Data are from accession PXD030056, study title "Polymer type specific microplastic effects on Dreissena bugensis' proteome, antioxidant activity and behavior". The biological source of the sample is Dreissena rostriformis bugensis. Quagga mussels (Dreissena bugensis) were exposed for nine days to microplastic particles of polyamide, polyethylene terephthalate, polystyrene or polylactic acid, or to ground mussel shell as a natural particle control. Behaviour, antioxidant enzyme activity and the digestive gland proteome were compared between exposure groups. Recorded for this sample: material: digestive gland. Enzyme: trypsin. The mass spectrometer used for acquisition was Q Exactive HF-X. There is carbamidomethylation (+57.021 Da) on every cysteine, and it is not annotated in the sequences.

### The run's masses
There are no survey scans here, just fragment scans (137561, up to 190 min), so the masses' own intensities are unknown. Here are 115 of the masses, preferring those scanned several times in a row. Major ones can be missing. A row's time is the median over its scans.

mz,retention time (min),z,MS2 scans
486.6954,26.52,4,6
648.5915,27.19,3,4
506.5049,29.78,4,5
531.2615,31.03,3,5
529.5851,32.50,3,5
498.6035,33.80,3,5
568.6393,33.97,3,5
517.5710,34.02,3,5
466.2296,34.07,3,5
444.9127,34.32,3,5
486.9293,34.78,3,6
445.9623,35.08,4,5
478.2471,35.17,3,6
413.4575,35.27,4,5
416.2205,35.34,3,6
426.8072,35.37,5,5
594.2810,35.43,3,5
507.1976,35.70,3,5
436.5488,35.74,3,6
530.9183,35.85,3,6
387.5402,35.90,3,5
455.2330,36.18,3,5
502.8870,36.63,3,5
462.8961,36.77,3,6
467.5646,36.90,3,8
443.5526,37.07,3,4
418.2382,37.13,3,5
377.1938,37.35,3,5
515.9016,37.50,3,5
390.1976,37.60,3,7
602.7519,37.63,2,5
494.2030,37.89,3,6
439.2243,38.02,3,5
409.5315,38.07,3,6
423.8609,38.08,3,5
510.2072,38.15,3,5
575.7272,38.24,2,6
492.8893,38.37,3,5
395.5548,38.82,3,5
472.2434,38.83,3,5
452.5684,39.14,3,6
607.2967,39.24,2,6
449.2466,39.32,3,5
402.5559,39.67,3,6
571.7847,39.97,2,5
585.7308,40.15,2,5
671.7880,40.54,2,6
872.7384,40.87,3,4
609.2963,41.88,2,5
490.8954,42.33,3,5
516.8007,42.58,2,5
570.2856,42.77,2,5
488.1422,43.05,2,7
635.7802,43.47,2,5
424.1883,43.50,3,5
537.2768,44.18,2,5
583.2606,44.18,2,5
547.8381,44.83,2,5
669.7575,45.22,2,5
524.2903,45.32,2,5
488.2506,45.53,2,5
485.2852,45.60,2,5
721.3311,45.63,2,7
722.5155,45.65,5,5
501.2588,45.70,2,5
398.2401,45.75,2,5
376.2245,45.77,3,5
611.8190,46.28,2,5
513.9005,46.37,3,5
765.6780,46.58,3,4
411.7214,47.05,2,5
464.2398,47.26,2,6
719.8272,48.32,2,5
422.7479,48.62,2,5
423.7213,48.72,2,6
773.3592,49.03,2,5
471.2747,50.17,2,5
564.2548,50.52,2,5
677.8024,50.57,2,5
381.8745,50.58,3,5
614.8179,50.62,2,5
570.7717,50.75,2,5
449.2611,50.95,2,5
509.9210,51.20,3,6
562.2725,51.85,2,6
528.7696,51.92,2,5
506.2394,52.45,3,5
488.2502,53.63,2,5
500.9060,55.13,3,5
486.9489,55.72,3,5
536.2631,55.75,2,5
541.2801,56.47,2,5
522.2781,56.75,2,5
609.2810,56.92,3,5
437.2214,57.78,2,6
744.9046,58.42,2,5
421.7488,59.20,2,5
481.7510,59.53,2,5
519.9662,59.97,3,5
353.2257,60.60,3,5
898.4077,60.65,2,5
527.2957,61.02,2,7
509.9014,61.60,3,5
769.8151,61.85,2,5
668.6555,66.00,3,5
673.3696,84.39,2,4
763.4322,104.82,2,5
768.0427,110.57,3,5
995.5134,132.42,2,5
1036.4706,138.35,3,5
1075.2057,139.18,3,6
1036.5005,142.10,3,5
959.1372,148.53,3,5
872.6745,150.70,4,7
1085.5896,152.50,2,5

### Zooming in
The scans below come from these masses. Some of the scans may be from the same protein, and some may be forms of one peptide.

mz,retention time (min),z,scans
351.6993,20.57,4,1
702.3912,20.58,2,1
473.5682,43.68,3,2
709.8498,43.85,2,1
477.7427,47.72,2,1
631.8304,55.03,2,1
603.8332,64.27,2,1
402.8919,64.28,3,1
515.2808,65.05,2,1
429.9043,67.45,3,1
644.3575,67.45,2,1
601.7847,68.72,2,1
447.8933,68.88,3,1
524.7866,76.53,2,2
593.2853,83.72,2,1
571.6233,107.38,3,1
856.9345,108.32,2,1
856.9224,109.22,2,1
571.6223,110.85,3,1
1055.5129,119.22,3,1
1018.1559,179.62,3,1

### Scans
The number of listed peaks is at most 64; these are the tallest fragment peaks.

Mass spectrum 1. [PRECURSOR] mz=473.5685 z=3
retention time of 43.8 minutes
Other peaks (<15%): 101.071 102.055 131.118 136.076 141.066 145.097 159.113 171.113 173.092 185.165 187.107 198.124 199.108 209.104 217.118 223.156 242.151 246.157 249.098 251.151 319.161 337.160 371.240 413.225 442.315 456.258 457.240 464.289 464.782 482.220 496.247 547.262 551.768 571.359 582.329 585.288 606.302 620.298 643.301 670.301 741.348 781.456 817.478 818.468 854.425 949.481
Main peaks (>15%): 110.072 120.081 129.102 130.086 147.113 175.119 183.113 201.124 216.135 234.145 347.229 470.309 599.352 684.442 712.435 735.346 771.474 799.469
Peak assignments:
- 147.113: y1
- 319.161: y3
- 482.220: y4
- 670.301: y6
- 741.348: y7
- 854.425: y8
- 496.247: y9 2+
- 129.102: y1-H2O
- 130.086: y1-NH3
- 551.768: y10-NH3 2+
- 547.262: b5-H2O
- 102.055: a1
- 201.124: a2
- 337.160: int AQH
- 101.071: imm Q
- 110.072: imm H
- 136.076: imm Y
Best hit: EVAQHLASTYGDK
Confidence: secure
Protein: Glycerol-3-phosphate dehydrogenase (DPMN_189351, A0A9D4DUQ8, Dreissena polymorpha)

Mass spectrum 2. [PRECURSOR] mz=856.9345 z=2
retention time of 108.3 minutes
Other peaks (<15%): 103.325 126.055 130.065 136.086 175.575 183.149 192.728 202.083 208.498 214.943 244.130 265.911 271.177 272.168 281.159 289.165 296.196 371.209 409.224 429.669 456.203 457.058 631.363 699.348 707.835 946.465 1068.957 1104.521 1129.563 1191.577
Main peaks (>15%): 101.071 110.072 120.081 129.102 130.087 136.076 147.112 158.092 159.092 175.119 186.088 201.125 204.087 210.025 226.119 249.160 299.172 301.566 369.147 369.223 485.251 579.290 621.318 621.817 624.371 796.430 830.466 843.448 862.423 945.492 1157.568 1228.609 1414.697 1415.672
Peak assignments:
- 175.119: y1
- 272.168: y2
- 369.223: y3
- 830.466: y6
- 945.492: y7
- 1157.568: y9
- 579.290: y9 2+
- 1228.609: y10
- 1414.697: y11
- 186.088: b2
- 299.172: b3
- 485.251: b4
- 281.159: b3-H2O
- 158.092: a2
- 271.177: a3
- 244.130: int DK
- 371.209: int AIW
- 120.081: imm F
- 159.092: imm W
Best hit: NAIWAPDDKFWPPR
Confidence: secure
Protein: a variant or close relative of Apple domain-containing protein (DPMN_082494, A0A9D4BA75, Dreissena polymorpha)

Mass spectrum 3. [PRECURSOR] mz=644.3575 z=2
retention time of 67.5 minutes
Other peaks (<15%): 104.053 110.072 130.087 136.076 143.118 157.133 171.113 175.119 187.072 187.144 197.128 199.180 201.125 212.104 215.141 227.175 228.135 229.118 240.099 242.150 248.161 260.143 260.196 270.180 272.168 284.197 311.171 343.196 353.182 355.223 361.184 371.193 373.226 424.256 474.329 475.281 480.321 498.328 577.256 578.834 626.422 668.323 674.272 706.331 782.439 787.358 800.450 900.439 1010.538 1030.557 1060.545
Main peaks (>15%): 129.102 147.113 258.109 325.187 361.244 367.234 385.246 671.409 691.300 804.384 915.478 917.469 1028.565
Peak assignments:
- 147.113: y1
- 248.161: y2
- 361.244: y3
- 671.409: y6
- 800.450: y7
- 915.478: y8
- 1028.565: y9
- 578.834: y10 2+
- 260.143: b2
- 373.226: b3
- 129.102: y1-H2O
- 130.087: y1-NH3
- 782.439: y7-H2O
- 311.171: int PVN
- 424.256: int PVNL
- 104.053: imm M
Best hit: MKLDEPVNLTK
Confidence: probable
Protein: Glycerol-3-phosphate dehydrogenase (DPMN_189351, A0A9D4DUQ8, Dreissena polymorpha)

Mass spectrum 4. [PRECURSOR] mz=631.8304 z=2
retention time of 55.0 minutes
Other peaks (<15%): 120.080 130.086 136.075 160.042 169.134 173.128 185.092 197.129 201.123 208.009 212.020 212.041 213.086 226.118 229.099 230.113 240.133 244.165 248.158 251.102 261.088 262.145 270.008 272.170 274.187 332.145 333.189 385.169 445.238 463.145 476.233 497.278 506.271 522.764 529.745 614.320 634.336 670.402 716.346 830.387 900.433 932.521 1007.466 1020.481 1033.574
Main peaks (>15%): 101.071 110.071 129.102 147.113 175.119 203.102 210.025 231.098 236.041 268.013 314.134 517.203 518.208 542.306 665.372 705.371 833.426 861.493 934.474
Peak assignments:
- 175.119: y1
- 506.271: y4
- 634.336: y5
- 705.371: y6
- 833.426: y7
- 934.474: y8
- 201.123: b2
- 522.764: y9-H2O 2+
- 173.128: a2
- 101.071: imm Q
Best hit: LSQTQAQMLSR
Confidence: probable
Protein: Uncharacterized protein (DPMN_173269, A0A9D4E3S5, Dreissena polymorpha)

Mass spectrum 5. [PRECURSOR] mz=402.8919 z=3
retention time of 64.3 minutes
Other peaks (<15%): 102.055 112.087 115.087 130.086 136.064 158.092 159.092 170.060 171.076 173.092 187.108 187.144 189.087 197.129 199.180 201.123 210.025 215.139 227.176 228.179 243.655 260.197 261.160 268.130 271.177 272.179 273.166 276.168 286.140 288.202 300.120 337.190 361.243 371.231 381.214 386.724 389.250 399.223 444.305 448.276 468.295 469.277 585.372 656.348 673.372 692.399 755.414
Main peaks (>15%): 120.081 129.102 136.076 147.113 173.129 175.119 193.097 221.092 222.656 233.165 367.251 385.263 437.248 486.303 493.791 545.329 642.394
Peak assignments:
- 175.119: y1
- 444.305: y3
- 222.656: y3 2+
- 673.372: y5
- 337.190: y5 2+
- 386.724: y6 2+
- 437.248: y7 2+
- 493.791: y8 2+
- 221.092: b2
- 158.092: y1-NH3
- 656.348: y5-NH3
- 755.414: y6-NH3
- 193.097: a2
- 112.087: imm R-NH3
- 136.076: imm Y
Best hit: GYITVNDLRR
Confidence: secure
Protein: Glycerol-3-phosphate dehydrogenase (DPMN_189351, A0A9D4DUQ8, Dreissena polymorpha)

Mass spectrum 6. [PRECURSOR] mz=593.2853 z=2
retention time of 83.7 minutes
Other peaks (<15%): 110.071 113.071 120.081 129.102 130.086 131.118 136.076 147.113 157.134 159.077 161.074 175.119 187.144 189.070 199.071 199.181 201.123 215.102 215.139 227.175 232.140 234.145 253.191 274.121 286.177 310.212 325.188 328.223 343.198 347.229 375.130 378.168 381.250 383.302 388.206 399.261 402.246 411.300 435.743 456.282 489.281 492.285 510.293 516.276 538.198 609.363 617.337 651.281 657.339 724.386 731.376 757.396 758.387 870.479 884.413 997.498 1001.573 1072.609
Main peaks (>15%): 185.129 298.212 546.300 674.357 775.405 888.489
Peak assignments:
- 147.113: y1
- 234.145: y2
- 347.229: y3
- 510.293: y4
- 609.363: y5
- 724.386: y6
- 884.413: y7
- 997.498: y8
- 189.070: b2
- 129.102: y1-H2O
- 130.086: y1-NH3
- 492.285: y4-H2O
- 161.074: a2
- 136.076: imm Y
Best hit: GMLCDVYISK
Confidence: probable
Protein: Apple domain-containing protein (DPMN_082494, A0A9D4BA75, Dreissena polymorpha)

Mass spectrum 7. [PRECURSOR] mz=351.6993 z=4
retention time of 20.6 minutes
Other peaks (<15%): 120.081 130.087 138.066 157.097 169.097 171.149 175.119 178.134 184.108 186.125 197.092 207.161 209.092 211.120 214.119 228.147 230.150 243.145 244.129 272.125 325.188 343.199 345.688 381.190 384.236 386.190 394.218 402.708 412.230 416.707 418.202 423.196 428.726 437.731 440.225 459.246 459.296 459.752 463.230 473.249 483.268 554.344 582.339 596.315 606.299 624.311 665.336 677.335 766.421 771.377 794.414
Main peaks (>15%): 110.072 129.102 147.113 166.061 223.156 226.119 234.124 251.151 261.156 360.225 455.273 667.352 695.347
Peak assignments:
- 147.113: y1
- 261.156: y2
- 360.225: y3
- 459.296: y4
- 230.150: y4 2+
- 251.151: b2
- 463.230: b4
- 345.688: b6 2+
- 394.218: b7 2+
- 437.731: b8 2+
- 473.249: b9 2+
- 129.102: y1-H2O
- 130.087: y1-NH3
- 243.145: y2-H2O
- 244.129: y2-NH3
- 343.199: y3-NH3
- 428.726: b8-H2O 2+
- 223.156: a2
- 186.125: int VN-CO
- 214.119: int VN
- 228.147: int AR
- 412.230: int ARPS
- 440.225: int PDAR
- 624.311: int PDARPS
- 110.072: imm H
Best hit: LHPDARPSAVVNK
Confidence: secure
Protein: a variant or close relative of Apple domain-containing protein (DPMN_082494, A0A9D4BA75, Dreissena polymorpha)

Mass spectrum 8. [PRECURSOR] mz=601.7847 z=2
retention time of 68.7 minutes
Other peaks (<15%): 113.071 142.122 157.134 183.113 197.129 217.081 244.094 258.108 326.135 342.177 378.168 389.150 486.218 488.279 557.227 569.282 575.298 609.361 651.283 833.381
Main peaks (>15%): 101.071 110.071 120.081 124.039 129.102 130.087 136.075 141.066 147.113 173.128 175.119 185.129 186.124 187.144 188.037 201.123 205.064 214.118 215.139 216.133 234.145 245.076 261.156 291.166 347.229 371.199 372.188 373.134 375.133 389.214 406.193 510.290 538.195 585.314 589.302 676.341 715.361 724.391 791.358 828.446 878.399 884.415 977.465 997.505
Peak assignments:
- 147.113: y1
- 234.145: y2
- 347.229: y3
- 510.290: y4
- 609.361: y5
- 724.391: y6
- 884.415: y7
- 997.505: y8
- 205.064: b2
- 129.102: y1-H2O
- 130.087: y1-NH3
- 216.133: y2-H2O
- 141.066: b2-CH4SO
- 569.282: p-CH4SO 2+
- 375.133: int CDV
- 378.168: int DVY
- 389.150: int LCD
- 538.195: int CDVY
- 136.075: imm Y
Best hit: GM[Oxidation]LCDVYISK at M+1
Confidence: secure
Protein: Apple domain-containing protein (DPMN_082494, A0A9D4BA75, Dreissena polymorpha)

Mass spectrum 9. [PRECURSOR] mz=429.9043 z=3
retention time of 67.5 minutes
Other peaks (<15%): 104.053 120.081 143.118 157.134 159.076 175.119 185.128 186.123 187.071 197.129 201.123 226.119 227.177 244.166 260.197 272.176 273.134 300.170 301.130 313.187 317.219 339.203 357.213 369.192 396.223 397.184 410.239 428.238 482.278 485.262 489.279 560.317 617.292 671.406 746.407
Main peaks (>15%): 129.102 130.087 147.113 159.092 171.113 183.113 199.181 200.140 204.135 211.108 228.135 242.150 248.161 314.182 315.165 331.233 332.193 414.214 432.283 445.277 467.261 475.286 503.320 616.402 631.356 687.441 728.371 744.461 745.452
The same neutral mass as scan 3, at another charge and at about the same time. The peaks in common include that scan's y1, y2 and y6.
Peak assignments:
- 147.113: y1
- 248.161: y2
- 475.286: y4
- 671.406: y6
- 617.292: b5
- 129.102: y1-H2O
- 130.087: y1-NH3
- 104.053: imm M
Best hit: MKLDEPVNLTK
Confidence: probable
Protein: Glycerol-3-phosphate dehydrogenase (DPMN_189351, A0A9D4DUQ8, Dreissena polymorpha)
Another precursor seems to contribute: IGALATALK, 2+, precursor 429.28. Ions: b2 171.113, b3 242.150, y2 260.197, y3 331.233, y4 432.283, y5 503.320, y6 616.402, y7 687.441, y8 744.461

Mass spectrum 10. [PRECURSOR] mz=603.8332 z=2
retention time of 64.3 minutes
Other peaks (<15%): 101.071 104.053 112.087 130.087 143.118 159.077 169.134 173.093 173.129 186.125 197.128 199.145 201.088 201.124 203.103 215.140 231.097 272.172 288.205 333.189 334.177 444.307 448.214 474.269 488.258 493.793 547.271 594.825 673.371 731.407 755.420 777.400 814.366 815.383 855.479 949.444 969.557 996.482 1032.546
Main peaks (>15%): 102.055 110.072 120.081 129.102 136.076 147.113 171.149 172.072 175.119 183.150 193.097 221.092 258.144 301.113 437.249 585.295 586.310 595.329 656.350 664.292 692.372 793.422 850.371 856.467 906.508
Same neutral mass as scan 5, in a different charge state and at about the same time. Shared peaks include that scan's b2, y1, y3, y5, y7 2+ and y8 2+.
Peak assignments:
- 175.119: y1
- 444.307: y3
- 673.371: y5
- 437.249: y7 2+
- 493.793: y8 2+
- 221.092: b2
- 334.177: b3
- 1032.546: b9
- 656.350: y5-NH3
- 755.420: y6-NH3
- 855.479: y7-H2O
- 856.467: y7-NH3
- 969.557: y8-NH3
- 193.097: a2
- 594.825: p-H2O 2+
- 595.329: p-NH3 2+
- 112.087: imm R-NH3
- 136.076: imm Y
Best hit: GYITVNDLRR
Confidence: probable
Protein: Glycerol-3-phosphate dehydrogenase (DPMN_189351, A0A9D4DUQ8, Dreissena polymorpha)

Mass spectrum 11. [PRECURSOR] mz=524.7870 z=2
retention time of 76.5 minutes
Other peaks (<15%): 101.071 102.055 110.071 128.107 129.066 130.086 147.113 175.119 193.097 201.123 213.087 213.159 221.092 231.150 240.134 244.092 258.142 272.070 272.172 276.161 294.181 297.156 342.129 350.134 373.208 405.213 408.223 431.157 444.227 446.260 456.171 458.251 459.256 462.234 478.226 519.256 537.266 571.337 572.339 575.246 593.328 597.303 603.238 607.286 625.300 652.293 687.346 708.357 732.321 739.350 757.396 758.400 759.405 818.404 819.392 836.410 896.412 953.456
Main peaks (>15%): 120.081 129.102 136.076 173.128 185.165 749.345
Peak assignments:
- 147.113: y1
- 446.260: y4
- 593.328: y5
- 708.357: y6
- 836.410: y7
- 213.159: b2
- 129.102: y1-H2O
- 130.086: y1-NH3
- 258.142: y2-H2O
- 818.404: y7-H2O
- 819.392: y7-NH3
- 185.165: a2
- 101.071: imm Q
- 102.055: imm E
- 120.081: imm F
Best hit: LVQDFGLEK
Confidence: secure
Protein: Glycerol-3-phosphate dehydrogenase (DPMN_189351, A0A9D4DUQ8, Dreissena polymorpha)
Another precursor seems to contribute: SIYGEKFPDENFK, 3+, precursor 525.26. Ions: b2 201.123, y2 294.181, y3 408.223, y4 537.266, y5 652.293, y6 749.345, y7 896.412

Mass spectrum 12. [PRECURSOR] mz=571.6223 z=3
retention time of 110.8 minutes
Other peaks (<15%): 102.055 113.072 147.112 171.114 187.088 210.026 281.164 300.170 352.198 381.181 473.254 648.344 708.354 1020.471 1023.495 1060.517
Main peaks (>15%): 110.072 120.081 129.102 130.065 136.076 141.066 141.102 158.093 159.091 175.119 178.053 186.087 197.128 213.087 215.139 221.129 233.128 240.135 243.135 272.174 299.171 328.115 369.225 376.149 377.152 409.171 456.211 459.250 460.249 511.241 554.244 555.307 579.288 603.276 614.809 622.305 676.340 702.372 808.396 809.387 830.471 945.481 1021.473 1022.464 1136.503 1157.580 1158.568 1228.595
Same neutral mass as scan 2, in a different charge state, but 3 min later. Recurring here: that scan's y1, y2, y3, y6, y7, y9, y9 2+ and y10.
Peak assignments:
- 175.119: y1
- 272.174: y2
- 369.225: y3
- 555.307: y4
- 702.372: y5
- 830.471: y6
- 945.481: y7
- 473.254: y7 2+
- 1060.517: y8
- 1157.580: y9
- 579.288: y9 2+
- 1228.595: y10
- 614.809: y10 2+
- 186.087: b2
- 299.171: b3
- 1158.568: b10
- 352.198: y3-NH3
- 281.164: b3-H2O
- 158.093: a2
- 213.087: int PD
- 300.170: int IW
- 328.115: int PDD
- 456.211: int PDDK
- 603.276: int PDDKF
- 120.081: imm F
- 159.091: imm W
- 187.088: b2 13C
Best hit: NAIWAPDDKFWPPR
Confidence: secure
Protein: a variant or close relative of Apple domain-containing protein (DPMN_082494, A0A9D4BA75, Dreissena polymorpha)

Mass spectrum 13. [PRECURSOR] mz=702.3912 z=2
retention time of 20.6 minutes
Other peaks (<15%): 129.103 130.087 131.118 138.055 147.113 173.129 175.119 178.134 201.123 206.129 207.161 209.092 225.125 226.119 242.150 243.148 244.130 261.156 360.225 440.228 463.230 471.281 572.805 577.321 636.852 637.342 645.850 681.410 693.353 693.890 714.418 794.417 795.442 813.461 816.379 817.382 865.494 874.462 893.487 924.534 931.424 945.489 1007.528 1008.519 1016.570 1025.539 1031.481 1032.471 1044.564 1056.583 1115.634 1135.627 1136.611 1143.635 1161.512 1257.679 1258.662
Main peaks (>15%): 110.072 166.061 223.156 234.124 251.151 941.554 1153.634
Same neutral mass as scan 7, in a different charge state and at about the same time. The peaks in common include scan 7's b2, b4, y1, y2 and y3.
Peak assignments:
- 147.113: y1
- 261.156: y2
- 360.225: y3
- 714.418: y7
- 941.554: y9
- 471.281: y9 2+
- 1056.583: y10
- 1153.634: y11
- 577.321: y11 2+
- 645.850: y12 2+
- 251.151: b2
- 463.230: b4
- 874.462: b8
- 945.489: b9
- 1044.564: b10
- 1143.635: b11
- 1257.679: b12
- 129.103: y1-H2O
- 130.087: y1-NH3
- 244.130: y2-NH3
- 924.534: y9-NH3
- 1135.627: y11-H2O
- 1136.611: y11-NH3
- 637.342: y12-NH3 2+
- 223.156: a2
- 1016.570: a10
- 1115.634: a11
- 440.228: int PDAR
- 110.072: imm H
Best hit: LHPDARPSAVVNK
Confidence: secure
Protein: a variant or close relative of Apple domain-containing protein (DPMN_082494, A0A9D4BA75, Dreissena polymorpha)

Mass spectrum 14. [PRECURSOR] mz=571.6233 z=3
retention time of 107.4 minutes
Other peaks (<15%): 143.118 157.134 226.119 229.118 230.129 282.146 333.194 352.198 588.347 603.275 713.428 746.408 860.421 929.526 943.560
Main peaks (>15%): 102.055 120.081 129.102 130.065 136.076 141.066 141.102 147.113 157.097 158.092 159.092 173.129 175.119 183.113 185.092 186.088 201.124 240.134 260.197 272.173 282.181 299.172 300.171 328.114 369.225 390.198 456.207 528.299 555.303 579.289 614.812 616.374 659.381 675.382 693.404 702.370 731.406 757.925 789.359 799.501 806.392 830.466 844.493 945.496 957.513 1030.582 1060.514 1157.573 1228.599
The same precursor as scan 12, but 3 min earlier. The peaks in common include that scan's y5, y6, y7, y8, y9, y9 2+, y10 and y10 2+.
Peak assignments:
- 175.119: y1
- 272.173: y2
- 369.225: y3
- 555.303: y4
- 702.370: y5
- 830.466: y6
- 945.496: y7
- 1060.514: y8
- 1157.573: y9
- 579.289: y9 2+
- 1228.599: y10
- 614.812: y10 2+
- 186.088: b2
- 299.172: b3
- 352.198: y3-NH3
- 282.146: b3-NH3
- 158.092: a2
- 300.171: int IW
- 328.114: int PDD
- 456.207: int PDDK
- 603.275: int PDDKF
- 789.359: int PDDKFW
- 120.081: imm F
- 159.092: imm W
Best hit: NAIWAPDDKFWPPR
Confidence: secure
Protein: a variant or close relative of Apple domain-containing protein (DPMN_082494, A0A9D4BA75, Dreissena polymorpha)

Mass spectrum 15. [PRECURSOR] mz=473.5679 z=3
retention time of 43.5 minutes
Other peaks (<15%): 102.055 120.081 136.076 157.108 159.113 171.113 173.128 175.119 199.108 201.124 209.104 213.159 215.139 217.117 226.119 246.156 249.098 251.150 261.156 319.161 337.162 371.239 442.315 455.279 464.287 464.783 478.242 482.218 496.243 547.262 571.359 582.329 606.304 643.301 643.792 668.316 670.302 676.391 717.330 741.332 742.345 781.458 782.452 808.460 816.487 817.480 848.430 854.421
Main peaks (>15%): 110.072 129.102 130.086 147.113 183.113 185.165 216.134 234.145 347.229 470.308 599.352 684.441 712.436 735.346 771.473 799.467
Same precursor as scan 1 and at about the same time. Shared peaks include scan 1's y1, y3, y4, y6, y7, y8 and y9 2+.
Peak assignments:
- 147.113: y1
- 319.161: y3
- 482.218: y4
- 670.302: y6
- 741.332: y7
- 854.421: y8
- 496.243: y9 2+
- 129.102: y1-H2O
- 130.086: y1-NH3
- 547.262: b5-H2O
- 102.055: a1
- 201.124: a2
- 337.162: int AQH
- 110.072: imm H
- 136.076: imm Y
Best hit: EVAQHLASTYGDK
Confidence: secure
Protein: Glycerol-3-phosphate dehydrogenase (DPMN_189351, A0A9D4DUQ8, Dreissena polymorpha)
Another precursor seems to contribute: VIEGATMAR, 2+, precursor 474.25. Ions: y1 175.119, b2 213.159, y2 246.156, y4 478.242, y6 606.304, y7 735.346, y8 848.430

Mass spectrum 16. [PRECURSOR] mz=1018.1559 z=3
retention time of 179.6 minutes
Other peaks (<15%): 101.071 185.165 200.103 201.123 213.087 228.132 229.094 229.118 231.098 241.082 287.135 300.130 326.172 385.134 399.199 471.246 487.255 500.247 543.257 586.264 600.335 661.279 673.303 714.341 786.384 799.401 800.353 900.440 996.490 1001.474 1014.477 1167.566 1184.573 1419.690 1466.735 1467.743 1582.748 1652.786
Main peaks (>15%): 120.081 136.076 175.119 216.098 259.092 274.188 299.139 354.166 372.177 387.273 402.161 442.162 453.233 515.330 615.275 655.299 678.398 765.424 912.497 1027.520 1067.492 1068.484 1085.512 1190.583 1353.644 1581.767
Peak assignments: nothing assigned
Best hit: unknown

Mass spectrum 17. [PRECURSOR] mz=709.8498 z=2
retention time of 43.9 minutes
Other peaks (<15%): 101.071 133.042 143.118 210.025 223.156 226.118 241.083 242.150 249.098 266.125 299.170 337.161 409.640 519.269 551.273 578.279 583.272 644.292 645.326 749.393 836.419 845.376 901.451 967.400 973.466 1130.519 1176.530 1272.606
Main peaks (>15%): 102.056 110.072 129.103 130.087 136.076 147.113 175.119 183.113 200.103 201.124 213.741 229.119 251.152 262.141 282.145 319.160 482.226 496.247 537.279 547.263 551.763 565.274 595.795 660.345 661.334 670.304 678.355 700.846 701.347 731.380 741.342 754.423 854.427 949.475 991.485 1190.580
Same neutral mass as scan 1, at another charge and at about the same time. Recurring here: scan 1's y1, y3, y4, y6, y7, y8 and y9 2+.
Peak assignments:
- 147.113: y1
- 262.141: y2
- 319.160: y3
- 482.226: y4
- 583.272: y5
- 670.304: y6
- 741.342: y7
- 854.427: y8
- 991.485: y9
- 496.247: y9 2+
- 1190.580: y11
- 595.795: y11 2+
- 645.326: y12 2+
- 229.119: b2
- 565.274: b5
- 678.355: b6
- 749.393: b7
- 836.419: b8
- 129.103: y1-H2O
- 130.087: y1-NH3
- 973.466: y9-H2O
- 551.273: y10-H2O 2+
- 551.763: y10-NH3 2+
- 282.145: b3-H2O
- 547.263: b5-H2O
- 660.345: b6-H2O
- 661.334: b6-NH3
- 731.380: b7-H2O
- 102.056: a1
- 201.124: a2
- 537.279: a5
- 700.846: p-H2O 2+
- 200.103: int AQ
- 223.156: int HL-CO
- 251.152: int HL
- 266.125: int QH
- 299.170: int VAQ
- 337.161: int AQH
- 101.071: imm Q
- 110.072: imm H
- 136.076: imm Y
- 701.347: p-H2O 2+ 13C
Best hit: EVAQHLASTYGDK
Confidence: secure
Protein: Glycerol-3-phosphate dehydrogenase (DPMN_189351, A0A9D4DUQ8, Dreissena polymorpha)

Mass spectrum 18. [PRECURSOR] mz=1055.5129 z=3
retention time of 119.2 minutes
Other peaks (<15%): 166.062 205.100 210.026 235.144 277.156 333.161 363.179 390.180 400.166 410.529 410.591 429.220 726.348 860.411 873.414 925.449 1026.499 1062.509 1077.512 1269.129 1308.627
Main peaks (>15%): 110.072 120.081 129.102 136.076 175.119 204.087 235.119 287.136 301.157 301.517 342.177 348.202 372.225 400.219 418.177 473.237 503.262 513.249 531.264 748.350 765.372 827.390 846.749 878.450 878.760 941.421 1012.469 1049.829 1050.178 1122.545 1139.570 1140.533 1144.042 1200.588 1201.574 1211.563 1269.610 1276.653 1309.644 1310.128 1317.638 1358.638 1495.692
Peak assignments:
- 175.119: y1
- 363.179: y3
- 827.390: y7
- 941.421: y8
- 1012.469: y9
- 1140.533: y10
- 1211.563: y11
- 1358.638: y12
- 1495.692: y13
- 748.350: y13 2+
- 1062.509: y19 2+
- 1144.042: y20 2+
- 1200.588: y21 2+
- 1269.129: y22 2+
- 1317.638: y23 2+
- 418.177: b5
- 531.264: b6
- 765.372: b8
- 878.450: b9
- 1308.627: y23-H2O 2+
- 400.166: b5-H2O
- 513.249: b6-H2O
- 1309.644: b13-H2O
- 205.100: a2
- 390.180: a5
- 503.262: a6
- 1049.829: p-NH3 3+
- 235.119: int PH
- 277.156: int IY
- 287.136: int NTA
- 348.202: int IPH
- 110.072: imm H
- 120.081: imm F
- 136.076: imm Y
Best hit: MTGAGIPHIYNTAQTLHFAQANGLMYMGR
Confidence: secure
Protein: Apple domain-containing protein (DPMN_082494, A0A9D4BA75, Dreissena polymorpha)

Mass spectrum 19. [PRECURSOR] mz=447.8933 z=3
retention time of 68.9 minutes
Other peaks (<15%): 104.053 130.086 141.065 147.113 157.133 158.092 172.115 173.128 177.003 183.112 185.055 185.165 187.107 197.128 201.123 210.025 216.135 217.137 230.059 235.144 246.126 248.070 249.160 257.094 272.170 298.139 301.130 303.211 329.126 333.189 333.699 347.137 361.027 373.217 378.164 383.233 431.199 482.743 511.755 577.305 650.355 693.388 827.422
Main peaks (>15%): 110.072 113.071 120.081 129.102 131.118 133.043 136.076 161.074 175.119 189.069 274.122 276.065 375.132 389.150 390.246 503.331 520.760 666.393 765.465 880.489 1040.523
Relative to scan 6, this peptide measures about 156.10 Da heavier. Shared peaks include scan 6's b2. Shifted by that mass: scan 6's y1 to 303.211 (y2 here), y2 to 390.246 (y3 here), y3 to 503.331 (y4 here), y4 to 666.393 (y5 here), y5 to 765.465 (y6 here).
Peak assignments:
- 175.119: y1
- 303.211: y2
- 390.246: y3
- 503.331: y4
- 666.393: y5
- 333.699: y5 2+
- 765.465: y6
- 383.233: y6 2+
- 880.489: y7
- 1040.523: y8
- 520.760: y8 2+
- 577.305: y9 2+
- 189.069: b2
- 158.092: y1-NH3
- 373.217: y3-NH3
- 511.755: y8-H2O 2+
- 161.074: a2
- 173.128: int IS-CO
- 183.112: int IS-H2O
- 201.123: int IS
- 216.135: int SK
- 246.126: int LC-CO
- 248.070: int CD-CO
- 274.122: int LC
- 276.065: int CD
- 375.132: int CDV
- 378.164: int DVY
- 389.150: int LCD
- 104.053: imm M
- 133.043: imm C(cam)
- 136.076: imm Y
Best hit: GMLCDVYISKR
Confidence: secure
Protein: Apple domain-containing protein (DPMN_082494, A0A9D4BA75, Dreissena polymorpha)

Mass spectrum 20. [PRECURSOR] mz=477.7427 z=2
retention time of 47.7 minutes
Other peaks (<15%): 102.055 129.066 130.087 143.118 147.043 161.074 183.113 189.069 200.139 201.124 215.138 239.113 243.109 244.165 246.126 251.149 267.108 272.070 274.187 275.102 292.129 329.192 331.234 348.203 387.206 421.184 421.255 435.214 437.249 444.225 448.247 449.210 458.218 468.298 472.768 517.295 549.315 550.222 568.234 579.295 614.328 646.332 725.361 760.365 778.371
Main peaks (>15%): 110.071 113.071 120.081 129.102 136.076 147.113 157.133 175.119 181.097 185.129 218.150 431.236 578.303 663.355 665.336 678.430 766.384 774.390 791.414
Peak assignments:
- 175.119: y1
- 274.187: y2
- 421.255: y3
- 549.315: y4
- 663.355: y5
- 791.414: y6
- 292.129: b2
- 646.332: y5-NH3
- 774.390: y6-NH3
- 275.102: b2-NH3
- 120.081: imm F
- 136.076: imm Y
Best hit: YQNQFVR
Confidence: secure
Protein: Apple domain-containing protein (DPMN_082494, A0A9D4BA75, Dreissena polymorpha)

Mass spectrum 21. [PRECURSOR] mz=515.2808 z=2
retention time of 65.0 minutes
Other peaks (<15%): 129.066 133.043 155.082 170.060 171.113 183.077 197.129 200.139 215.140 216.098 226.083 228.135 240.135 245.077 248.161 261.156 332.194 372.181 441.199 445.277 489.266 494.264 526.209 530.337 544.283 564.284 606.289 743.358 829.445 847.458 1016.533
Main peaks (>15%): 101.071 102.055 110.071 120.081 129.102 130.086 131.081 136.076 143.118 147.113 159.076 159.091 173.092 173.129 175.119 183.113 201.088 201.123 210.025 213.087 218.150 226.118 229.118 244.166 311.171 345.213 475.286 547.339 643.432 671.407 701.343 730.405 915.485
Peak assignments:
- 147.113: y1
- 248.161: y2
- 475.286: y4
- 671.407: y6
- 915.485: y8
- 229.118: b2
- 129.102: y1-H2O
- 130.086: y1-NH3
- 201.123: a2
- 102.055: imm E
Best hit: LDEPVNLTK at M+1
Confidence: probable
Protein: Glycerol-3-phosphate dehydrogenase (DPMN_189351, A0A9D4DUQ8, Dreissena polymorpha)

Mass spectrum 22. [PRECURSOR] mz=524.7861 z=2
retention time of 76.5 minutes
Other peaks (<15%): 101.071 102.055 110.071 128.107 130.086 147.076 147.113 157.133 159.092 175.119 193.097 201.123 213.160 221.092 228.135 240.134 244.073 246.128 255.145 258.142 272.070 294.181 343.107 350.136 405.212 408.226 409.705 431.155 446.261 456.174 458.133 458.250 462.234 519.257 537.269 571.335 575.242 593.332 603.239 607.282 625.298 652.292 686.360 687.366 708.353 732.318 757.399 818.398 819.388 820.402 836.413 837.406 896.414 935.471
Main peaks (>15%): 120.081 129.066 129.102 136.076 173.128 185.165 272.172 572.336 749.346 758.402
The same precursor as scan 11 and at about the same time. Shared peaks include scan 11's b2, y1, y4, y5, y6 and y7.
Peak assignments:
- 147.113: y1
- 446.261: y4
- 593.332: y5
- 708.353: y6
- 836.413: y7
- 935.471: y8
- 213.160: b2
- 129.102: y1-H2O
- 130.086: y1-NH3
- 258.142: y2-H2O
- 818.398: y7-H2O
- 819.388: y7-NH3
- 409.705: y7-H2O 2+
- 185.165: a2
- 101.071: imm Q
- 102.055: imm E
- 120.081: imm F
Best hit: LVQDFGLEK
Confidence: secure
Protein: Glycerol-3-phosphate dehydrogenase (DPMN_189351, A0A9D4DUQ8, Dreissena polymorpha)
Another precursor seems to contribute: SIYGEKFPDENFK, 3+, precursor 525.26. Ions: b2 201.123, y2 294.181, y3 408.226, y4 537.269, y5 652.292, y6 749.346, y7 896.414

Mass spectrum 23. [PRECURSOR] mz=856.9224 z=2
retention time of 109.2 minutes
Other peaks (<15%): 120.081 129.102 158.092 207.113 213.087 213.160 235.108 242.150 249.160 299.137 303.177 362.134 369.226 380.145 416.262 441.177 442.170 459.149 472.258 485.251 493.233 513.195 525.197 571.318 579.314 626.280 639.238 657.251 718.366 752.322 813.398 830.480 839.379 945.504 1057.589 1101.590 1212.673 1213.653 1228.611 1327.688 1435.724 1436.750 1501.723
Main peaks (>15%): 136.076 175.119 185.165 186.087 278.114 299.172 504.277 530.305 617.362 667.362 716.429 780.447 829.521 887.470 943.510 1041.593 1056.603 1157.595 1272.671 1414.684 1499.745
Same neutral mass as scan 12, at another charge, but 2 min earlier. Recurring here: that scan's b2, b3, y1, y3 and y10.
Peak assignments:
- 175.119: y1
- 369.226: y3
- 945.504: y7
- 1228.611: y10
- 1414.684: y11
- 186.087: b2
- 299.172: b3
- 485.251: b4
- 158.092: a2
- 120.081: imm F
Best hit: NAIWAPDDKFWPPR
Confidence: probable
Protein: a variant or close relative of Apple domain-containing protein (DPMN_082494, A0A9D4BA75, Dreissena polymorpha)

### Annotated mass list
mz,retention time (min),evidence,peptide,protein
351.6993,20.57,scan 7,LHPDARPSAVVNK,a variant or close relative of Apple domain-containing protein (A0A9D4BA75)
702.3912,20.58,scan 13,LHPDARPSAVVNK,a variant or close relative of Apple domain-containing protein (A0A9D4BA75)
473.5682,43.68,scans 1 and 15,EVAQHLASTYGDK,Glycerol-3-phosphate dehydrogenase (A0A9D4DUQ8)
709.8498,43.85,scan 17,EVAQHLASTYGDK,Glycerol-3-phosphate dehydrogenase (A0A9D4DUQ8)
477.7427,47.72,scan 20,YQNQFVR,Apple domain-containing protein (A0A9D4BA75)
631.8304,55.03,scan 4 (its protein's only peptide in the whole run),LSQTQAQMLSR,Uncharacterized protein (A0A9D4E3S5) (rests on one peptide)
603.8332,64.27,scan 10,GYITVNDLRR,Glycerol-3-phosphate dehydrogenase (A0A9D4DUQ8)
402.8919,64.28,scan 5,GYITVNDLRR,Glycerol-3-phosphate dehydrogenase (A0A9D4DUQ8)
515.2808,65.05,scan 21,LDEPVNLTK at M+1,Glycerol-3-phosphate dehydrogenase (A0A9D4DUQ8)
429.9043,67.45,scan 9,MKLDEPVNLTK,Glycerol-3-phosphate dehydrogenase (A0A9D4DUQ8)
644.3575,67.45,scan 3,MKLDEPVNLTK,Glycerol-3-phosphate dehydrogenase (A0A9D4DUQ8)
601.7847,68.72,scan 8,GM[Oxidation]LCDVYISK at M+1,Apple domain-containing protein (A0A9D4BA75)
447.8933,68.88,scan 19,GMLCDVYISKR,Apple domain-containing protein (A0A9D4BA75)
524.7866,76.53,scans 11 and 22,LVQDFGLEK,Glycerol-3-phosphate dehydrogenase (A0A9D4DUQ8)
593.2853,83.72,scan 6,GMLCDVYISK,Apple domain-containing protein (A0A9D4BA75)
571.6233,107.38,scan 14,NAIWAPDDKFWPPR,a variant or close relative of Apple domain-containing protein (A0A9D4BA75)
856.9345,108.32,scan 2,NAIWAPDDKFWPPR,a variant or close relative of Apple domain-containing protein (A0A9D4BA75)
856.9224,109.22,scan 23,NAIWAPDDKFWPPR,a variant or close relative of Apple domain-containing protein (A0A9D4BA75)
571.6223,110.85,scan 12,NAIWAPDDKFWPPR,a variant or close relative of Apple domain-containing protein (A0A9D4BA75)
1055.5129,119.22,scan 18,MTGAGIPHIYNTAQTLHFAQANGLMYMGR,Apple domain-containing protein (A0A9D4BA75)
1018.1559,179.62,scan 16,no label,-

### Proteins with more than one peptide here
- Scans 1, 3, 5, 9, 10, 11, 15, 17, 21 and 22: 5 peptides of Glycerol-3-phosphate dehydrogenase (DPMN_189351, A0A9D4DUQ8, Dreissena polymorpha). These scans cover residues 484-505, 611-621 and 640-649 of its 667 residues.
- Scans 2, 6, 7, 8, 12, 13, 14, 18, 19, 20 and 23: 6 peptides of Apple domain-containing protein (DPMN_082494, A0A9D4BA75, Dreissena polymorpha) or of its close relatives.